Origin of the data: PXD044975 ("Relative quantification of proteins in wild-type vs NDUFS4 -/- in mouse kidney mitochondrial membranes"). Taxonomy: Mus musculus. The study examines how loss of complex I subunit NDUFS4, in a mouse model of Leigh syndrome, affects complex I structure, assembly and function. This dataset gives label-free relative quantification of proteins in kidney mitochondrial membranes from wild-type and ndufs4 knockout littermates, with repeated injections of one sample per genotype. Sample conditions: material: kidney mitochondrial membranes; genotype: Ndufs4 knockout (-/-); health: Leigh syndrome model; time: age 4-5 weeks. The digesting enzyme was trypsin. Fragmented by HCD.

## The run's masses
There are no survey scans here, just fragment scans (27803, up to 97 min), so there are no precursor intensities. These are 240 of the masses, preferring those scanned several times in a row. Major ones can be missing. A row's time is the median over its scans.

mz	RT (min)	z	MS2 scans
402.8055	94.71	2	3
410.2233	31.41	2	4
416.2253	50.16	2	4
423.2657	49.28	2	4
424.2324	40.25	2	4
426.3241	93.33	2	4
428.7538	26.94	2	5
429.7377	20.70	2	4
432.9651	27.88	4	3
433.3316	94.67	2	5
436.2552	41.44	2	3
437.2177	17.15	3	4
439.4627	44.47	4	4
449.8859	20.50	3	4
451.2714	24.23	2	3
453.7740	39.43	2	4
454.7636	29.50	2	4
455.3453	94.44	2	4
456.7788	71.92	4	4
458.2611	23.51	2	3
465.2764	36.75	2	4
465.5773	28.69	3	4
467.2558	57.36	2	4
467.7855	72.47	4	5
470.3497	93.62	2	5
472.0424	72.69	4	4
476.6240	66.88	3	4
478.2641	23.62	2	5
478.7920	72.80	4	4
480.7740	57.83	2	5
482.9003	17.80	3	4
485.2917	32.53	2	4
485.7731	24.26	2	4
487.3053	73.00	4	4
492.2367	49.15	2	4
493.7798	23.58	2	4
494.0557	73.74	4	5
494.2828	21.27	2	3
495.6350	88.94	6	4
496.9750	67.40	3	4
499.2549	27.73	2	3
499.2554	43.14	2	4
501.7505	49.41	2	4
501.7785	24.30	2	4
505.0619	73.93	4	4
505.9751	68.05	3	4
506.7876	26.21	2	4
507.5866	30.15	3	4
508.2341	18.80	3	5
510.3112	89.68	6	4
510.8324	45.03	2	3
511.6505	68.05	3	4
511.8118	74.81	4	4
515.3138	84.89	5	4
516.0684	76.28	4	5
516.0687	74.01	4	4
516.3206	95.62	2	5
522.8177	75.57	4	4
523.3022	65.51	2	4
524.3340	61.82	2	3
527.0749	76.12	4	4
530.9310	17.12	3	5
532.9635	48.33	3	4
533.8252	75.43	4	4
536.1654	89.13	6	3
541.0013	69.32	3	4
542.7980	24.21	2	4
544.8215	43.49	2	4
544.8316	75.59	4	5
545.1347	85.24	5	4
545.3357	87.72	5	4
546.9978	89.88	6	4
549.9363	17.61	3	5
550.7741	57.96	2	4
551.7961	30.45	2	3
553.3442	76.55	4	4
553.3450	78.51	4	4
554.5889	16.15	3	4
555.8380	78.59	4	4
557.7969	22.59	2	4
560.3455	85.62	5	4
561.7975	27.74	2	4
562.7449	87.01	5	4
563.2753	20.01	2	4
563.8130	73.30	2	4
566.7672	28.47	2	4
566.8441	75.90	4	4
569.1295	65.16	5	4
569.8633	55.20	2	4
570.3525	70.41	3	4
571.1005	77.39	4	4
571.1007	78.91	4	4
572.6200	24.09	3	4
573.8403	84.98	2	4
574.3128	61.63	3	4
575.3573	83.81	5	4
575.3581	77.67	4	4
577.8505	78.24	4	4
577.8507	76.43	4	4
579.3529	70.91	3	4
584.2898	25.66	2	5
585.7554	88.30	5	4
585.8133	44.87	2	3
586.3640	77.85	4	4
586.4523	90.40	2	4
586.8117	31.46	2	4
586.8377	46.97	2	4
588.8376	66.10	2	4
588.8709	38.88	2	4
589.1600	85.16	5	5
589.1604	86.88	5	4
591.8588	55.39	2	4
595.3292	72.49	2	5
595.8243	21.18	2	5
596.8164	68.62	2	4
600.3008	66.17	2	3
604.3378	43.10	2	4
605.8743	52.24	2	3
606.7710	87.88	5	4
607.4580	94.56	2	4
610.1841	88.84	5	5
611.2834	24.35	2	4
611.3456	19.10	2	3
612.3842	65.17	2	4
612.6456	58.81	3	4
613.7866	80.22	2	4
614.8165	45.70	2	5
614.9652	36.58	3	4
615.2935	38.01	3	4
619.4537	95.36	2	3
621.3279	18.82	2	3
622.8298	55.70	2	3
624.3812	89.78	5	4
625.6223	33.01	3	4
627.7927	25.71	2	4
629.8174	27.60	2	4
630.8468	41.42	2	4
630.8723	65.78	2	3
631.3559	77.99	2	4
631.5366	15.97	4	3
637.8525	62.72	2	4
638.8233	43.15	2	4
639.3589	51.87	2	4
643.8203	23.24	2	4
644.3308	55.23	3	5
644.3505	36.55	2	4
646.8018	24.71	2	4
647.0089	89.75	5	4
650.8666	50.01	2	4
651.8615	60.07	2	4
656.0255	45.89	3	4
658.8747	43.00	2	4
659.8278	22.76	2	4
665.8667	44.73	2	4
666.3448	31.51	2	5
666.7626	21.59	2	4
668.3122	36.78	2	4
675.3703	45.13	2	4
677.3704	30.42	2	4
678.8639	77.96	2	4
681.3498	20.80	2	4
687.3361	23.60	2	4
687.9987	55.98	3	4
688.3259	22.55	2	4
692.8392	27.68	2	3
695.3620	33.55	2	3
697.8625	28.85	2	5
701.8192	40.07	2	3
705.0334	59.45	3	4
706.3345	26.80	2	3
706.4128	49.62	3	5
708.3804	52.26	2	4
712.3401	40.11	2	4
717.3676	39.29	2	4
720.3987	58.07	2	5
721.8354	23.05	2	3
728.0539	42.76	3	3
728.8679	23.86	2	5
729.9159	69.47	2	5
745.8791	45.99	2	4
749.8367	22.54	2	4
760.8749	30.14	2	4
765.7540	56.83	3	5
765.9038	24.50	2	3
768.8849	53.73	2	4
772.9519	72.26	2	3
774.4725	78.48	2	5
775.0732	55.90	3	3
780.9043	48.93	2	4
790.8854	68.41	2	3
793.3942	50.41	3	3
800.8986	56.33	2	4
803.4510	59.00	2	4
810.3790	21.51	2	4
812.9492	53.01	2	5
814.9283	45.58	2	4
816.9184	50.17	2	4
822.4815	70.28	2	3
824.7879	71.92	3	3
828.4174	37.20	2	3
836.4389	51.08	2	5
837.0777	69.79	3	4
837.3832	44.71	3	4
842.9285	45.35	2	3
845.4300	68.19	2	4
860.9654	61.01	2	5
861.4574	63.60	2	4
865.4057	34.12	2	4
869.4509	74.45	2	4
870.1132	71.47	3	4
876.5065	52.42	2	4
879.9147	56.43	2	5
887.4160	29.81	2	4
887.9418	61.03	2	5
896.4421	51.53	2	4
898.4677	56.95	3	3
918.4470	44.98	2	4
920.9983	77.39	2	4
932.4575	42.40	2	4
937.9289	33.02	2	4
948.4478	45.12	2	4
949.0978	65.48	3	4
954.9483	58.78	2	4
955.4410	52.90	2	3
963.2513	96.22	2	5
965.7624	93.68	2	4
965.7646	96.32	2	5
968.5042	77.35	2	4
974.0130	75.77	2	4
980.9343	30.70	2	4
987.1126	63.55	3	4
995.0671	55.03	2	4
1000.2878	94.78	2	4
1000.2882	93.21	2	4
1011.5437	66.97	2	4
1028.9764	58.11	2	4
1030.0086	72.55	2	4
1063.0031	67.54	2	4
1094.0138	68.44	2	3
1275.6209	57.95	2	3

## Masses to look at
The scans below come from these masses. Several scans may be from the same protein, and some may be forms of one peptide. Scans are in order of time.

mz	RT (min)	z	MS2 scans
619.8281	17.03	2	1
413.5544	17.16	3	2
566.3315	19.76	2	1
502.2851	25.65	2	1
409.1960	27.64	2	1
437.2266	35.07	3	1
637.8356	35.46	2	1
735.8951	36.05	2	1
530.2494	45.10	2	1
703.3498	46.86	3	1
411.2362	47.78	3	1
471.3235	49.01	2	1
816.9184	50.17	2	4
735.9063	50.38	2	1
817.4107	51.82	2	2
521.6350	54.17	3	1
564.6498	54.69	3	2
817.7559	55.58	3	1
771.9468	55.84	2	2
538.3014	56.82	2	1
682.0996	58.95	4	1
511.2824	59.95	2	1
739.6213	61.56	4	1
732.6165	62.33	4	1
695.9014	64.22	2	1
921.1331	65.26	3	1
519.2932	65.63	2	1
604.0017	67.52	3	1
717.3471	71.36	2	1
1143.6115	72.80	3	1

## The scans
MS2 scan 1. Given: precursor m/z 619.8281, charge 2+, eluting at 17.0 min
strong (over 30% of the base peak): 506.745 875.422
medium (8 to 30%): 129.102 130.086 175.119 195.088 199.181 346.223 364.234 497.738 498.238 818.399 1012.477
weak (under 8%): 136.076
Assignments: 175.119 is y1; 195.088 is int HG; 199.181 is a2; 346.223 is b3-H2O; 364.234 is b3; 497.738 is y9-H2O 2+; 506.745 is y9 2+; 818.399 is y7; 875.422 is y8; 1012.477 is y9
Call: LIHGGNEETLR
Confidence in the match: fairly confident

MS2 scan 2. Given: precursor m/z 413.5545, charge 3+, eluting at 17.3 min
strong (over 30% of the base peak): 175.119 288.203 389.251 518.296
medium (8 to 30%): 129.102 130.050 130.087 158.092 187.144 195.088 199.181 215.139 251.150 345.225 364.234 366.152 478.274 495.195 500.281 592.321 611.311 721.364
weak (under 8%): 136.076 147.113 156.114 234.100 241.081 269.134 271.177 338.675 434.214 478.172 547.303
Assignments: 158.092 is y1-NH3; 175.119 is y1; 187.144 is int TL-CO; 195.088 is int HG; 199.181 is a2; 215.139 is int TL; 251.150 is int IH; 271.177 is y2-NH3; 288.203 is y2; 364.234 is b3; 366.152 is int HGGN; 389.251 is y3; 478.274 is b5; 500.281 is y4-H2O; 518.296 is y4; 592.321 is b6; 721.364 is b7
Call: LIHGGNEETLR
Confidence in the match: confident

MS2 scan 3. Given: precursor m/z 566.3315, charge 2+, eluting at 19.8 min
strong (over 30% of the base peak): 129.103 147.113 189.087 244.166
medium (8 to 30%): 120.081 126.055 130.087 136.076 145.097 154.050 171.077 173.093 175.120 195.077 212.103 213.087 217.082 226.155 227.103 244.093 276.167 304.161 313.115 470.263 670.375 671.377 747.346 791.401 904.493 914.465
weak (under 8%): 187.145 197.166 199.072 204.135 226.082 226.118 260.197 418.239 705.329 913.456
Assignments: 129.103 is y1-H2O; 130.087 is y1-NH3; 147.113 is y1; 204.135 is y2; 791.401 is y9; 904.493 is y10
Call: KVIMVGSGGVGK
Confidence in the match: fairly confident

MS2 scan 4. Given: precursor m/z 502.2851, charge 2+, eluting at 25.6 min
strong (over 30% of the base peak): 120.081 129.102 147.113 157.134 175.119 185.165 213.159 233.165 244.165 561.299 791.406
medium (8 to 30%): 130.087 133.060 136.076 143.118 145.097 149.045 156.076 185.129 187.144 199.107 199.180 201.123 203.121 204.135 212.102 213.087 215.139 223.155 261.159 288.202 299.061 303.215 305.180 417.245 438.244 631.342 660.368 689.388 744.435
Compared with scan 3, the neutral mass is about 128.09 Da lighter. The peaks in common include scan 3's y1, y2 and y9.
Assignments: 129.102 is y1-H2O; 130.087 is y1-NH3; 147.113 is y1; 185.165 is a2; 204.135 is y2; 213.159 is b2; 417.245 is y5; 561.299 is y7; 660.368 is y8; 791.406 is y9
Call: VIMVGSGGVGK
Confidence in the match: confident

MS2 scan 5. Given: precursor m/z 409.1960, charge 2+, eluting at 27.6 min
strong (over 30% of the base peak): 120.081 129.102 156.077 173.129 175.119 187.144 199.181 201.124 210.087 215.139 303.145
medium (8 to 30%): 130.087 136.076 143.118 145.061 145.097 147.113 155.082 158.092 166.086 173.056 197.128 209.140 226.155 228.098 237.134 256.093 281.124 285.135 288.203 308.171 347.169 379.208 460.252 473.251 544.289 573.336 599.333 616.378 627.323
Assignments: 120.081 is immonium F; 145.061 is a2; 166.086 is y1; 173.056 is b2; 256.093 is b3-H2O; 285.135 is y2-H2O; 303.145 is y2; 308.171 is int AVH; 379.208 is int AAVH; 473.251 is y4; 544.289 is y5; 627.323 is y6-H2O
Call: DGTAAVHF
Confidence in the match: confident

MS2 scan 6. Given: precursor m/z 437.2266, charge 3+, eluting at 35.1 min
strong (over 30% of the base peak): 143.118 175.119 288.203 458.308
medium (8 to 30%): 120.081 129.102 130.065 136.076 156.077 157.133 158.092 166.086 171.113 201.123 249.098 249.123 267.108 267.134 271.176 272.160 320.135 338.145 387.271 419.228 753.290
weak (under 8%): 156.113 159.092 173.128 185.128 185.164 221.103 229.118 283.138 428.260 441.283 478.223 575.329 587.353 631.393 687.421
Assignments: 143.118 is int VA-CO; 158.092 is y1-NH3; 159.092 is immonium W; 171.113 is int VA; 175.119 is y1; 249.098 is b2-H2O; 267.108 is b2; 271.176 is y2-NH3; 288.203 is y2; 320.135 is b3-H2O; 338.145 is b3; 387.271 is y3; 441.283 is y4-NH3; 458.308 is y4; 753.290 is b7
Call: EHAWGDGVAVLR
Confidence in the match: confident

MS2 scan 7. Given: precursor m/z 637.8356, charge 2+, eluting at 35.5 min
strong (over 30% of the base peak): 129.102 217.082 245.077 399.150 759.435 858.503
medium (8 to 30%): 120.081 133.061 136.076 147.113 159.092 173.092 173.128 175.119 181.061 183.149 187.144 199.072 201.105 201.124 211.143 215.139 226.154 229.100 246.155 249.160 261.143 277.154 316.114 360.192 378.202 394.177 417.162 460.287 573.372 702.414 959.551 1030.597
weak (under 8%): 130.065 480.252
Assignments: 173.092 is int AT; 173.128 is int TV-CO; 175.119 is y1; 187.144 is int IT-CO; 201.124 is int TV; 215.139 is int IT; 217.082 is a2; 245.077 is b2; 246.155 is y2; 316.114 is b3; 399.150 is b4-H2O; 417.162 is b4; 460.287 is y4; 573.372 is y5; 702.414 is y6; 759.435 is y7; 858.503 is y8; 959.551 is y9; 1030.597 is y10
Call: DEATVGEITIAR
Confidence in the match: confident

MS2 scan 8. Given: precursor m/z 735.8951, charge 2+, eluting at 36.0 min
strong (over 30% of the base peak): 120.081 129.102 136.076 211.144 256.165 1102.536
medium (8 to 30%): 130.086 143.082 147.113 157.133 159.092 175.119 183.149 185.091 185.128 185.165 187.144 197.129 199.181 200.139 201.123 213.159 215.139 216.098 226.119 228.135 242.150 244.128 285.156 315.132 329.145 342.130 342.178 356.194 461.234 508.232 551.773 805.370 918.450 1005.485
Assignments: 129.102 is y1-H2O; 130.086 is y1-NH3; 143.082 is b2; 147.113 is y1; 256.165 is b3; 315.132 is int QEG; 461.234 is y4; 551.773 is y10 2+; 805.370 is y7; 918.450 is y8; 1005.485 is y9; 1102.536 is y10
Call: AAILPSLSQEGQEK
Confidence in the match: confident

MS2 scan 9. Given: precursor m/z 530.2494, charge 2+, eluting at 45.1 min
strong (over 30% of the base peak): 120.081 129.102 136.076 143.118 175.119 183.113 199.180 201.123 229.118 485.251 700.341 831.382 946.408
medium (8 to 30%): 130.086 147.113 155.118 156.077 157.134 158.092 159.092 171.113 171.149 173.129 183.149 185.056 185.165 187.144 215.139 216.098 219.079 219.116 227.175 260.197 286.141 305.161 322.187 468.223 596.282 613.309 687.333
Assignments: 120.081 is immonium F; 136.076 is immonium Y; 158.092 is y1-NH3; 175.119 is y1; 201.123 is a2; 216.098 is int SQ; 219.079 is int MS; 229.118 is b2; 305.161 is y2-NH3; 322.187 is y2; 468.223 is y3-NH3; 485.251 is y3; 596.282 is y4-NH3; 613.309 is y4; 700.341 is y5; 831.382 is y6; 946.408 is y7
Call: LDMSQYFR
Confidence in the match: confident

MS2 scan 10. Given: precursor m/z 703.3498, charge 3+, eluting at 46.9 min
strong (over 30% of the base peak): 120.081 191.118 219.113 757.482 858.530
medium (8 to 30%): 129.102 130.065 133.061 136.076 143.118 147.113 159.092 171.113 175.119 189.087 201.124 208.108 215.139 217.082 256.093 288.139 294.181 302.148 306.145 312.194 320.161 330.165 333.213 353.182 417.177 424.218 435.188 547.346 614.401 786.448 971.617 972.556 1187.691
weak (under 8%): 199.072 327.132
Assignments: 120.081 is immonium F; 159.092 is immonium W; 175.119 is y1; 256.093 is b3-H2O; 327.132 is b4-H2O; 614.401 is y6; 786.448 is y8
Call: DGTAAVHFEHAWGDGVAVLR
Confidence in the match: tentative
Probable second peptide in the scan: FASEITPITISVK (2+), giving 147.113 is y1; 219.113 is b2; 306.145 is b3; 333.213 is y3; 435.188 is b4; 547.346 is y5; 757.482 is y7; 858.530 is y8; 971.617 is y9; 1187.691 is y11

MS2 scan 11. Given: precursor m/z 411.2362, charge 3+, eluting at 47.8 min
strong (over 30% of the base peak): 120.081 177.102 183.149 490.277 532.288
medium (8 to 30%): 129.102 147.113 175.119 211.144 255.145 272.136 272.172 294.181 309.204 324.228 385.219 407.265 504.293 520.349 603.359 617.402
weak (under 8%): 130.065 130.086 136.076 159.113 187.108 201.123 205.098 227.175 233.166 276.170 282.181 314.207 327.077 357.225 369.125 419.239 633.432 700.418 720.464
Assignments: 120.081 is immonium F; 175.119 is y1; 183.149 is int PI-CO; 211.144 is int PI; 255.145 is y2-NH3; 272.136 is b2; 272.172 is y2; 282.181 is int PIA; 357.225 is a3; 385.219 is b3; 419.239 is y3; 490.277 is y4; 504.293 is a4; 532.288 is b4; 603.359 is y5; 700.418 is y6
Call: RDIFPIAFPR
Confidence in the match: confident

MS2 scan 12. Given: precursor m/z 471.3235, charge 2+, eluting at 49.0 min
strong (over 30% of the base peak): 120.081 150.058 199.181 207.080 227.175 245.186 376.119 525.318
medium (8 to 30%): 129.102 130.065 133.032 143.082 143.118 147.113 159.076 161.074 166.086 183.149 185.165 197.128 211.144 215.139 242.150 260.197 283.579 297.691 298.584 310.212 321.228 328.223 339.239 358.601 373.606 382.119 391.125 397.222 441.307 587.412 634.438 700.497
Assignments: 129.102 is y1-H2O; 143.082 is b2; 147.113 is y1; 242.150 is b3; 260.197 is y2; 587.412 is y5; 700.497 is y6
Call: AAVLTLLIK
Confidence in the match: leaning

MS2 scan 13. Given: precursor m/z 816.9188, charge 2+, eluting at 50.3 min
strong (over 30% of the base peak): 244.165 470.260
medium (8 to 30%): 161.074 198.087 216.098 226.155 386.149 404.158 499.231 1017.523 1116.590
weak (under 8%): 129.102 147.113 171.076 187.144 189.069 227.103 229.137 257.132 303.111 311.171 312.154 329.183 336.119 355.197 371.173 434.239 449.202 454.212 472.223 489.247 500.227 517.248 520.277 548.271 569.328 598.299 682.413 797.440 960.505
Assignments: 129.102 is y1-H2O; 147.113 is y1; 161.074 is a2; 189.069 is b2; 198.087 is int NT-H2O; 216.098 is int NT; 226.155 is y2-H2O; 227.103 is int PE; 244.165 is y2; 303.111 is b3; 311.171 is int NTL-H2O; 329.183 is int NTL; 336.119 is int GYD; 355.197 is y3-H2O; 386.149 is b4-H2O; 404.158 is b4; 449.202 is int GYDL; 470.260 is y4; 489.247 is a5; 499.231 is b5-H2O; 517.248 is b5; 569.328 is y5; 598.299 is b6-H2O; 682.413 is y6; 797.440 is y7; 960.505 is y8; 1017.523 is y9; 1116.590 is y10
Call: GMNTLVGYDLVPEPK
Confidence in the match: confident

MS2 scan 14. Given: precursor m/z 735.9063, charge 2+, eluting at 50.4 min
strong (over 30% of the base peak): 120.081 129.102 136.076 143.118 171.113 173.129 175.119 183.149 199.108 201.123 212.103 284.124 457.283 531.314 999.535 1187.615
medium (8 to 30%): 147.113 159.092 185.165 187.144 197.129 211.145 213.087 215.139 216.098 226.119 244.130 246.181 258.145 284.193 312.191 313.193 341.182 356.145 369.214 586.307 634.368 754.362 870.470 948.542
Assignments: 143.118 is a2; 171.113 is b2; 246.181 is y2; 258.145 is int GIS; 356.145 is int PEE; 531.314 is y5; 999.535 is y9; 1187.615 is y11
Call: LGISTPEELGLDKV
Confidence in the match: fairly confident

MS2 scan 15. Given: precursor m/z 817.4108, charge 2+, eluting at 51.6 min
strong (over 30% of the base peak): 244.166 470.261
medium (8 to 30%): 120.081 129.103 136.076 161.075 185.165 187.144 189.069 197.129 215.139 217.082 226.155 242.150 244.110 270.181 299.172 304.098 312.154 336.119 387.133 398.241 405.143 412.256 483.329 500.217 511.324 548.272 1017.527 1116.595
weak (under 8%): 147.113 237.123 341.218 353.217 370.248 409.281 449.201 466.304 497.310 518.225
Against scan 13, the neutral mass is about 0.98 Da heavier. The peaks in common include that scan's b2, y1, y2, y4, y9 and y10. Moved by the same mass: scan 13's b3 to 304.098, b4 to 405.143, b5 to 518.225.
Assignments: 129.103 is y1-H2O; 136.076 is immonium Y; 147.113 is y1; 161.075 is a2; 187.144 is int TL-CO; 189.069 is b2; 197.129 is int VP; 215.139 is int TL; 217.082 is int N(deam)T; 226.155 is y2-H2O; 244.166 is y2; 270.181 is int LVG; 304.098 is b3; 336.119 is int GYD; 387.133 is b4-H2O; 405.143 is b4; 449.201 is int GYDL; 470.261 is y4; 500.217 is b5-H2O; 518.225 is b5; 1017.527 is y9; 1116.595 is y10
Call: GMN(deam)TLVGYDLVPEPK
Confidence in the match: confident

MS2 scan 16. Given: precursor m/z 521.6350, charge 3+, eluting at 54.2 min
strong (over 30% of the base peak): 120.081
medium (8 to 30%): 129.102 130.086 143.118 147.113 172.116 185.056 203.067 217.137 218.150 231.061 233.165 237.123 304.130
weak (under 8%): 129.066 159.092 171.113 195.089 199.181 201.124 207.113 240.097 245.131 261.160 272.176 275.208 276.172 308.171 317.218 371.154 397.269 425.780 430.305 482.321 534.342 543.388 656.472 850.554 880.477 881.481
Assignments: 129.102 is y1-H2O; 130.086 is y1-NH3; 147.113 is y1; 201.124 is y2-NH3; 203.067 is a2; 218.150 is y2; 231.061 is b2; 308.171 is int LGH; 317.218 is y3; 397.269 is y7 2+; 425.780 is y8 2+; 430.305 is y4; 482.321 is y9 2+; 543.388 is y5; 656.472 is y6; 850.554 is y8
Call: DDQQLLGHLLLVAK
Confidence in the match: confident

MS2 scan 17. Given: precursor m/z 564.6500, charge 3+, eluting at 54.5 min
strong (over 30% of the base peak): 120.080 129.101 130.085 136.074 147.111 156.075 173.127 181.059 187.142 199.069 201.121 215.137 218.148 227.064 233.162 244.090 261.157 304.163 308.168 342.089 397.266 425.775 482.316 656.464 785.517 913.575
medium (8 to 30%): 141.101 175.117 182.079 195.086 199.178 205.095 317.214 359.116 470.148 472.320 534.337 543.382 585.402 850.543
Against scan 16, the neutral mass is about 129.04 Da heavier. Recurring here: scan 16's y2, y3, y5, y6, y7 2+, y8, y8 2+ and y9 2+.
Assignments: 129.101 is y1-H2O; 130.085 is y1-NH3; 147.111 is y1; 201.121 is y2-NH3; 218.148 is y2; 227.064 is b2-H2O; 308.168 is int LGH; 317.214 is y3; 342.089 is b3-H2O; 359.116 is int DDQ; 397.266 is y7 2+; 425.775 is y8 2+; 470.148 is b4-H2O; 482.316 is y9 2+; 543.382 is y5; 656.464 is y6; 850.543 is y8
Call: EDDQQLLGHLLLVAK
Confidence in the match: confident

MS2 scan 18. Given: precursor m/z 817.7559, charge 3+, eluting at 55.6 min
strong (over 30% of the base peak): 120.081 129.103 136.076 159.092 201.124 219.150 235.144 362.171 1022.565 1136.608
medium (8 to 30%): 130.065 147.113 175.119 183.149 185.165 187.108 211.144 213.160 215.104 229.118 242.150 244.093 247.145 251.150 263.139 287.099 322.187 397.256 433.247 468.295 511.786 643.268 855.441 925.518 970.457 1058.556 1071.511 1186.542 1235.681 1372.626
Assignments: 120.081 is immonium F; 129.103 is y1-H2O; 147.113 is y1; 185.165 is int VL-CO; 187.108 is int DV-CO; 201.124 is int LD-CO; 213.160 is int VL; 215.104 is int DV; 219.150 is a2; 229.118 is int LD; 242.150 is int IQ; 244.093 is int DQ; 247.145 is b2; 251.150 is int HL; 287.099 is int DGN; 322.187 is int AHL; 362.171 is b3; 397.256 is y3; 468.295 is y4; 511.786 is y9 2+; 925.518 is y8; 1022.565 is y9; 1136.608 is y10; 1235.681 is y11
Call: VFDVLDQDGNIVNPSEIQAHLK
Confidence in the match: fairly confident

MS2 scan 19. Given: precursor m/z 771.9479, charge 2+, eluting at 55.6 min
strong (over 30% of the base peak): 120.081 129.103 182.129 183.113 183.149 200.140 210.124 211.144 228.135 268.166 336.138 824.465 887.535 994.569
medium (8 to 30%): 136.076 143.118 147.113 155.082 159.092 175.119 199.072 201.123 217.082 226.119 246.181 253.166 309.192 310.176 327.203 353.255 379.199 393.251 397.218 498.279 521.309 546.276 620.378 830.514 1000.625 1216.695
Assignments: 120.081 is immonium F; 129.103 is y1-H2O; 147.113 is y1; 155.082 is int GP; 183.149 is int PI-CO; 199.072 is int SE-H2O; 200.140 is a2; 210.124 is b2-H2O; 211.144 is int PI; 217.082 is int SE; 228.135 is b2; 246.181 is y2; 268.166 is int LGP; 309.192 is b3-H2O; 310.176 is b3-NH3; 327.203 is b3; 393.251 is y3; 521.309 is y4; 620.378 is y5; 830.514 is y7; 887.535 is y8; 1000.625 is y9; 1216.695 is y11
Call: QVVSELGPIVQFVK
Confidence in the match: confident

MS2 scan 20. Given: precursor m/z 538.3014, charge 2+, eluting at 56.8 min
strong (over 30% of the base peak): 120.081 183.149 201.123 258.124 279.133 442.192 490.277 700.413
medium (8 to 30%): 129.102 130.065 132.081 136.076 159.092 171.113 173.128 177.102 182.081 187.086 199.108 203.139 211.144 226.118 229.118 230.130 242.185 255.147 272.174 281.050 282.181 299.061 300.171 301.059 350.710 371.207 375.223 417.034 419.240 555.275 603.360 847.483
Compared with scan 11, the neutral mass is about 156.10 Da lighter. Recurring here: scan 11's y2, y3, y4, y5 and y6. Shifted by that mass: scan 11's b3 to 229.118 (b2 here).
Assignments: 120.081 is immonium F; 183.149 is int PI-CO; 201.123 is a2; 211.144 is int PI; 229.118 is b2; 255.147 is y2-NH3; 272.174 is y2; 282.181 is int PIA; 350.710 is y6 2+; 419.240 is y3; 490.277 is y4; 603.360 is y5; 700.413 is y6; 847.483 is y7
Call: DIFPIAFPR
Confidence in the match: confident

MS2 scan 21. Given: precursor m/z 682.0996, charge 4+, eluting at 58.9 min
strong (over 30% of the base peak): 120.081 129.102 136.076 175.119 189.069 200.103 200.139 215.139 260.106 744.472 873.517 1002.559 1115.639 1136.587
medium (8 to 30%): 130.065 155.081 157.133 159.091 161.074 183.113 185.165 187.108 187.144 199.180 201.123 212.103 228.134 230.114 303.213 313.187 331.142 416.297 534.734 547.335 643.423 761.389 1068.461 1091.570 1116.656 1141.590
Assignments: 161.074 is a2; 175.119 is y1; 187.144 is int LT-CO; 189.069 is b2; 200.103 is int GAA; 200.139 is y3-NH3 2+; 212.103 is int TGA-H2O; 215.139 is int LT; 228.134 is int NI; 230.114 is int TGA; 260.106 is b3; 303.213 is y2; 313.187 is int GAAL; 331.142 is b4; 416.297 is y3; 643.423 is y5; 744.472 is y6; 761.389 is y20 3+; 873.517 is y7; 1002.559 is y8; 1115.639 is y9; 1141.590 is y20 2+
Call: MGAALTGAESHELQDVLEETNILKR
Confidence in the match: confident

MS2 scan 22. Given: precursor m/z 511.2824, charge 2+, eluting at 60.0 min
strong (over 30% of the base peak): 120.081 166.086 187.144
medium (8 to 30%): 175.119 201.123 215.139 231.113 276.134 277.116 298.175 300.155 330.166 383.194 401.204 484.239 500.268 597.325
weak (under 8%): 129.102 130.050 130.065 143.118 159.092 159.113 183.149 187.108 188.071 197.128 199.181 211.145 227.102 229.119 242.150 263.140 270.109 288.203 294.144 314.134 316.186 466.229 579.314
Assignments: 120.081 is immonium F; 166.086 is y1; 187.144 is a2; 197.128 is b2-H2O; 201.123 is int ID-CO; 215.139 is b2; 229.119 is int ID; 242.150 is int IQ; 276.134 is y2-H2O; 277.116 is y2-NH3; 294.144 is y2; 298.175 is b3-H2O; 300.155 is int IDA; 316.186 is b3; 330.166 is int TID; 401.204 is int TIDA; 597.325 is b6-H2O
Call: TLTIDAIQF
Confidence in the match: confident

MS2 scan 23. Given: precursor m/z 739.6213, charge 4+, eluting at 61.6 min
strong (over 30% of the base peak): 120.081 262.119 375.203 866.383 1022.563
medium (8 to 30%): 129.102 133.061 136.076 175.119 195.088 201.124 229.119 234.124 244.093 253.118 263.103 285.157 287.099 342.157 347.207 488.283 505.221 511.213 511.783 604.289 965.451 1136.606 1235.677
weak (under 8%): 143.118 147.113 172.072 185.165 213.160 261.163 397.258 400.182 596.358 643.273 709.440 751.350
Against scan 18, the neutral mass is about 504.21 Da heavier. Shared peaks include that scan's y1, y3, y9, y9 2+, y10 and y11. Moved by the same mass: that scan's b2 to 751.350 (b6 here), b3 to 866.383 (b7 here).
Assignments: 120.081 is immonium F; 129.102 is y1-H2O; 136.076 is immonium Y; 147.113 is y1; 172.072 is int GN; 185.165 is int VL-CO; 195.088 is b2; 201.124 is int LD-CO; 213.160 is int VL; 229.119 is int LD; 244.093 is int DQ; 253.118 is b4 2+; 263.103 is int FD; 285.157 is int GNI; 287.099 is int DGN; 342.157 is b3; 397.258 is y3; 400.182 is int DGNI; 505.221 is b4; 511.783 is y9 2+; 596.358 is y5; 604.289 is b5; 709.440 is y6; 751.350 is b6; 866.383 is b7; 965.451 is b8; 1022.563 is y9; 1136.606 is y10; 1235.677 is y11
Call: GHFYVFDVLDQDGNIVNPSEIQAHLK
Confidence in the match: confident

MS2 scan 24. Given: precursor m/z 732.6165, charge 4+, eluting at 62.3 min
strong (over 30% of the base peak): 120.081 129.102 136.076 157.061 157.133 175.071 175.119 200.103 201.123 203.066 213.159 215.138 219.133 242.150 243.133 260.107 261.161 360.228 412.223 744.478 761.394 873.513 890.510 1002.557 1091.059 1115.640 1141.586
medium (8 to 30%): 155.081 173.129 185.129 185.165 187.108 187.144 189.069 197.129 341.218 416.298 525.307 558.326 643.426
Against scan 21, this peptide measures about 202.07 Da heavier. Recurring here: scan 21's y3, y5, y6, y7, y8, y9, y20 2+ and y20 3+.
Assignments: 175.071 is a2; 175.119 is y1; 200.103 is int GAA; 203.066 is b2; 260.107 is int MGA; 341.218 is int NIL; 416.298 is y3; 558.326 is y9 2+; 643.426 is y5; 744.478 is y6; 761.394 is y20 3+; 873.513 is y7; 1002.557 is y8; 1091.059 is y19 2+; 1115.640 is y9; 1141.586 is y20 2+
Call: SDMGAALTGAESHELQDVLEETNILKR
Confidence in the match: fairly confident

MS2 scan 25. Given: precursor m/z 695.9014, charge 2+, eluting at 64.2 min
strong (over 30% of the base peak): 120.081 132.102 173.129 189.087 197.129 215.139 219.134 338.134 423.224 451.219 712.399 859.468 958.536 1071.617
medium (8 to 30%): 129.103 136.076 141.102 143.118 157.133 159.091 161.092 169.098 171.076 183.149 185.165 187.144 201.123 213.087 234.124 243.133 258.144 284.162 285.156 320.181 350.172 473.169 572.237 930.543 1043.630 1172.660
Assignments: 120.081 is immonium F; 132.102 is y1; 161.092 is int TS-CO; 171.076 is int TS-H2O; 185.165 is a2; 187.144 is int LT-CO; 189.087 is int TS; 197.129 is int LT-H2O; 201.123 is y2-H2O; 215.139 is int LT; 219.134 is y2; 320.181 is y3; 712.399 is b6; 859.468 is b7; 930.543 is a8; 958.536 is b8; 1043.630 is a9; 1071.617 is b9; 1172.660 is b10
Call: VLDRLDFVLTSL
Confidence in the match: confident

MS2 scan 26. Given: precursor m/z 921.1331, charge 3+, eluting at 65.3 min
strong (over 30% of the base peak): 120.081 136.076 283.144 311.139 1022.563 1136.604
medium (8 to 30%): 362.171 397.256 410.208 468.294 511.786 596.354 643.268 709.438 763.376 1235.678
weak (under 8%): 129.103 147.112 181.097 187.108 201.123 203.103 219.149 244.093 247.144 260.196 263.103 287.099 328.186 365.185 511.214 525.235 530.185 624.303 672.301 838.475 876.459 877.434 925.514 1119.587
Against scan 23, this peptide measures about 194.08 Da lighter. Recurring here: that scan's y1, y3, y5, y6, y9, y9 2+, y10 and y11. Shifted by that mass: that scan's b4 to 311.139 (b2 here), b5 to 410.208 (b3 here), b7 to 672.301 (b5 here).
Assignments: 120.081 is immonium F; 129.103 is y1-H2O; 136.076 is immonium Y; 147.112 is y1; 219.149 is int VF-CO; 244.093 is int DQ; 247.144 is int VF; 260.196 is y2; 263.103 is int FD; 283.144 is a2; 287.099 is int DGN; 311.139 is b2; 328.186 is int DVL; 362.171 is int VFD; 397.256 is y3; 410.208 is b3; 468.294 is y4; 511.786 is y9 2+; 525.235 is int YVFD; 596.354 is y5; 672.301 is b5; 709.438 is y6; 838.475 is y7; 925.514 is y8; 1022.563 is y9; 1119.587 is y10-NH3; 1136.604 is y10; 1235.678 is y11
Call: FYVFDVLDQDGNIVNPSEIQAHLK
Confidence in the match: confident

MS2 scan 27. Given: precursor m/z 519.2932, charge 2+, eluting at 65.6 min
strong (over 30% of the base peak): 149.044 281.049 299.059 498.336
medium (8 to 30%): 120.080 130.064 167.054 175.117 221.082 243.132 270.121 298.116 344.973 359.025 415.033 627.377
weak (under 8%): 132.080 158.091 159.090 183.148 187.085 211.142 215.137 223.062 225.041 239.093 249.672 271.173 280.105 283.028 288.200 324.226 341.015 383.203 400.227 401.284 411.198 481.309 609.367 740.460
Assignments: 158.091 is y1-NH3; 159.090 is immonium W; 175.117 is y1; 249.672 is y4 2+; 270.121 is a2; 271.173 is y2-NH3; 280.105 is b2-H2O; 288.200 is y2; 298.116 is b2; 324.226 is int PLL; 383.203 is a3; 401.284 is y3; 411.198 is b3; 481.309 is y4-NH3; 498.336 is y4; 609.367 is y5-H2O; 627.377 is y5; 740.460 is y6
Call: (pyro)-QWLEPLLR
Confidence in the match: confident

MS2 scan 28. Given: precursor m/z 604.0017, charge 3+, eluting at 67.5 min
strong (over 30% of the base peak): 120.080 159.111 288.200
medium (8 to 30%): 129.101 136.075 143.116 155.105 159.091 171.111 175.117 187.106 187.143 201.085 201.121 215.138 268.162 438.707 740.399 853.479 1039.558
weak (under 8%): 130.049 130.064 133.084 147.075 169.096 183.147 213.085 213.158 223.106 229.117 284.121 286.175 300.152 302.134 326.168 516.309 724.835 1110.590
Assignments: 143.116 is int VA-CO; 159.091 is immonium W; 159.111 is a2; 169.096 is b2-H2O; 171.111 is int VA; 175.117 is y1; 187.106 is b2; 187.143 is int TL-CO; 201.085 is int AE; 201.121 is int SL; 215.138 is int TL; 229.117 is int LD; 268.162 is b3-H2O; 284.121 is int AET-H2O; 286.175 is b3; 288.200 is y2; 300.152 is int VAE; 302.134 is int AET; 516.309 is y4; 740.399 is y6; 853.479 is y7; 1039.558 is y8; 1110.590 is y9
Call: VSVAETLAWLHSLDIR
Confidence in the match: confident

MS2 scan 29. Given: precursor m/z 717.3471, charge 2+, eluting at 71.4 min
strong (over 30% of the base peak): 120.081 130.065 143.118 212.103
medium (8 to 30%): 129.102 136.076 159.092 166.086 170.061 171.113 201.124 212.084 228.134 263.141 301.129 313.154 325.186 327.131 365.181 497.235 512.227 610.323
Assignments: 120.081 is immonium F; 143.118 is a2; 159.092 is immonium W; 166.086 is y1; 171.113 is b2; 212.103 is int PN; 228.134 is int NL; 301.129 is int NW; 313.154 is y2; 325.186 is int PNL; 327.131 is int DPN; 365.181 is b4-H2O; 497.235 is b5; 512.227 is int PNWN; 610.323 is b6
Call: GIDPNLPNWNFF
Confidence in the match: fairly confident

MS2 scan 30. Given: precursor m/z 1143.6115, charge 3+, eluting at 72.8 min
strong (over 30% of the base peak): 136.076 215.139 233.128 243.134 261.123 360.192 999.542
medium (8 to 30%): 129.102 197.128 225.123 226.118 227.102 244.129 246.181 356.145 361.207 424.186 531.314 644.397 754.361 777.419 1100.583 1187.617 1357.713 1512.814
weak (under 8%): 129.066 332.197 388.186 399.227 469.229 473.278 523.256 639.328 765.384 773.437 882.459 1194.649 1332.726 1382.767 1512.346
Against scan 14, this peptide measures about 1958.01 Da heavier. Recurring here: scan 14's y2, y5, y9 and y11.
Assignments: 136.076 is immonium Y; 215.139 is a2; 225.123 is b2-H2O; 227.102 is int PE; 233.128 is int YP-CO; 243.134 is b2; 244.129 is int DK; 246.181 is y2; 261.123 is int YP; 356.145 is int PEE; 360.192 is int PYV; 361.207 is y3; 388.186 is b3-H2O; 399.227 is int ISTP; 424.186 is int YPY; 469.229 is int PEEL; 473.278 is int PYVI; 523.256 is int YPYV; 531.314 is y5; 644.397 is y6; 765.384 is b6; 773.437 is y7; 999.542 is y9; 1100.583 is y10; 1187.617 is y11; 1332.726 is y24 2+; 1357.713 is y13
Call: EIYPYVIQELRPTLNELGISTPEELGLDKV
Confidence in the match: fairly confident

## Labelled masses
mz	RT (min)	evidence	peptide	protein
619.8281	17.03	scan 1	LIHGGNEETLR	Cpt2
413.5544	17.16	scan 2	LIHGGNEETLR	Cpt2
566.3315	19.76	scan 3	KVIMVGSGGVGK	Rala (or a close relative)
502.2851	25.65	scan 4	VIMVGSGGVGK	Rala (or a close relative)
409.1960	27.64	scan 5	DGTAAVHF	Cpt2
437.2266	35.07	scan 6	EHAWGDGVAVLR	Cpt2
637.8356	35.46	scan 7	DEATVGEITIAR	Mtx2
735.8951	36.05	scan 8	AAILPSLSQEGQEK	Rmdn3
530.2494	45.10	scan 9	LDMSQYFR	Cpt2
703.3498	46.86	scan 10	DGTAAVHFEHAWGDGVAVLR (uncertain)	Cpt2, if the peptide is right
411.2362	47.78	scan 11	RDIFPIAFPR	Lonp1
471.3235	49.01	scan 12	AAVLTLLIK (uncertain)	Lonp1, if the peptide is right
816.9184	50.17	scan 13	GMNTLVGYDLVPEPK	Cox5a
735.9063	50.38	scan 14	LGISTPEELGLDKV	Cox5a
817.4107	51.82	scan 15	GMN(deam)TLVGYDLVPEPK	Cox5a
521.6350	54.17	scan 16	DDQQLLGHLLLVAK	Hint2
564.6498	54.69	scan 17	EDDQQLLGHLLLVAK	Hint2
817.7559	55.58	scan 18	VFDVLDQDGNIVNPSEIQAHLK	Cpt2
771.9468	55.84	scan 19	QVVSELGPIVQFVK	Mtx2
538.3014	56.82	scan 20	DIFPIAFPR	Lonp1
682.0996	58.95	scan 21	MGAALTGAESHELQDVLEETNILKR	Lonp1
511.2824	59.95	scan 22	TLTIDAIQF	Cpt2
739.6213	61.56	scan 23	GHFYVFDVLDQDGNIVNPSEIQAHLK	Cpt2
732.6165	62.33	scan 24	SDMGAALTGAESHELQDVLEETNILKR	Lonp1
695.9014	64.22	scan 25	VLDRLDFVLTSL	Rmdn3
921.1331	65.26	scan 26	FYVFDVLDQDGNIVNPSEIQAHLK	Cpt2
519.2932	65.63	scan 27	(pyro)-QWLEPLLR	Acad11
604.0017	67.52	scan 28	VSVAETLAWLHSLDIR	Acad11
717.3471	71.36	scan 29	GIDPNLPNWNFF	Acad11
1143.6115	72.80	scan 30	EIYPYVIQELRPTLNELGISTPEELGLDKV	Cox5a

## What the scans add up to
- Scans 1, 2, 5, 6, 9, 18, 22, 23 and 26: 8 peptides of Carnitine O-palmitoyltransferase 2, mitochondrial (Cpt2, P52825). These scans cover residues 212-219, 249-274, 306-316, 363-382 and 440-448 of its 658 residues. Scan 10 may belong here too.
- Scans 3 and 4: 2 peptides of Ras-related protein Ral-A (Rala, P63321). These scans cover residues 16-27 of its 206 residues. Each could also come from a close relative.
- Scans 7 and 19: 2 peptides of Metaxin-2 (Mtx2, O88441). These scans cover residues 80-93 and 133-144 of its 263 residues.
- Scans 8 and 25: 2 peptides of Regulator of microtubule dynamics protein 3 (Rmdn3, Q3UJU9). These scans cover residues 76-101 of its 470 residues.
- Scans 11, 20, 21 and 24: 4 peptides of Lon protease homolog, mitochondrial (Lonp1, Q8CGK3). These scans cover residues 321-347 and 929-938 of its 949 residues. Scan 12 may belong here too.
- Scans 13, 14, 15 and 30: 3 peptides of Cytochrome c oxidase subunit 5A, mitochondrial (Cox5a, P12787). These scans cover residues 69-83 and 117-146 of its 146 residues.
- Scans 16 and 17: 2 peptides of Adenosine 5'-monophosphoramidase HINT2 (Hint2, Q9D0S9). These scans cover residues 105-119 of its 163 residues.
- Scans 27, 28 and 29: 3 peptides of Acyl-CoA dehydrogenase family member 11 (Acad11, Q80XL6). These scans cover residues 145-160, 296-307 and 489-496 of its 779 residues.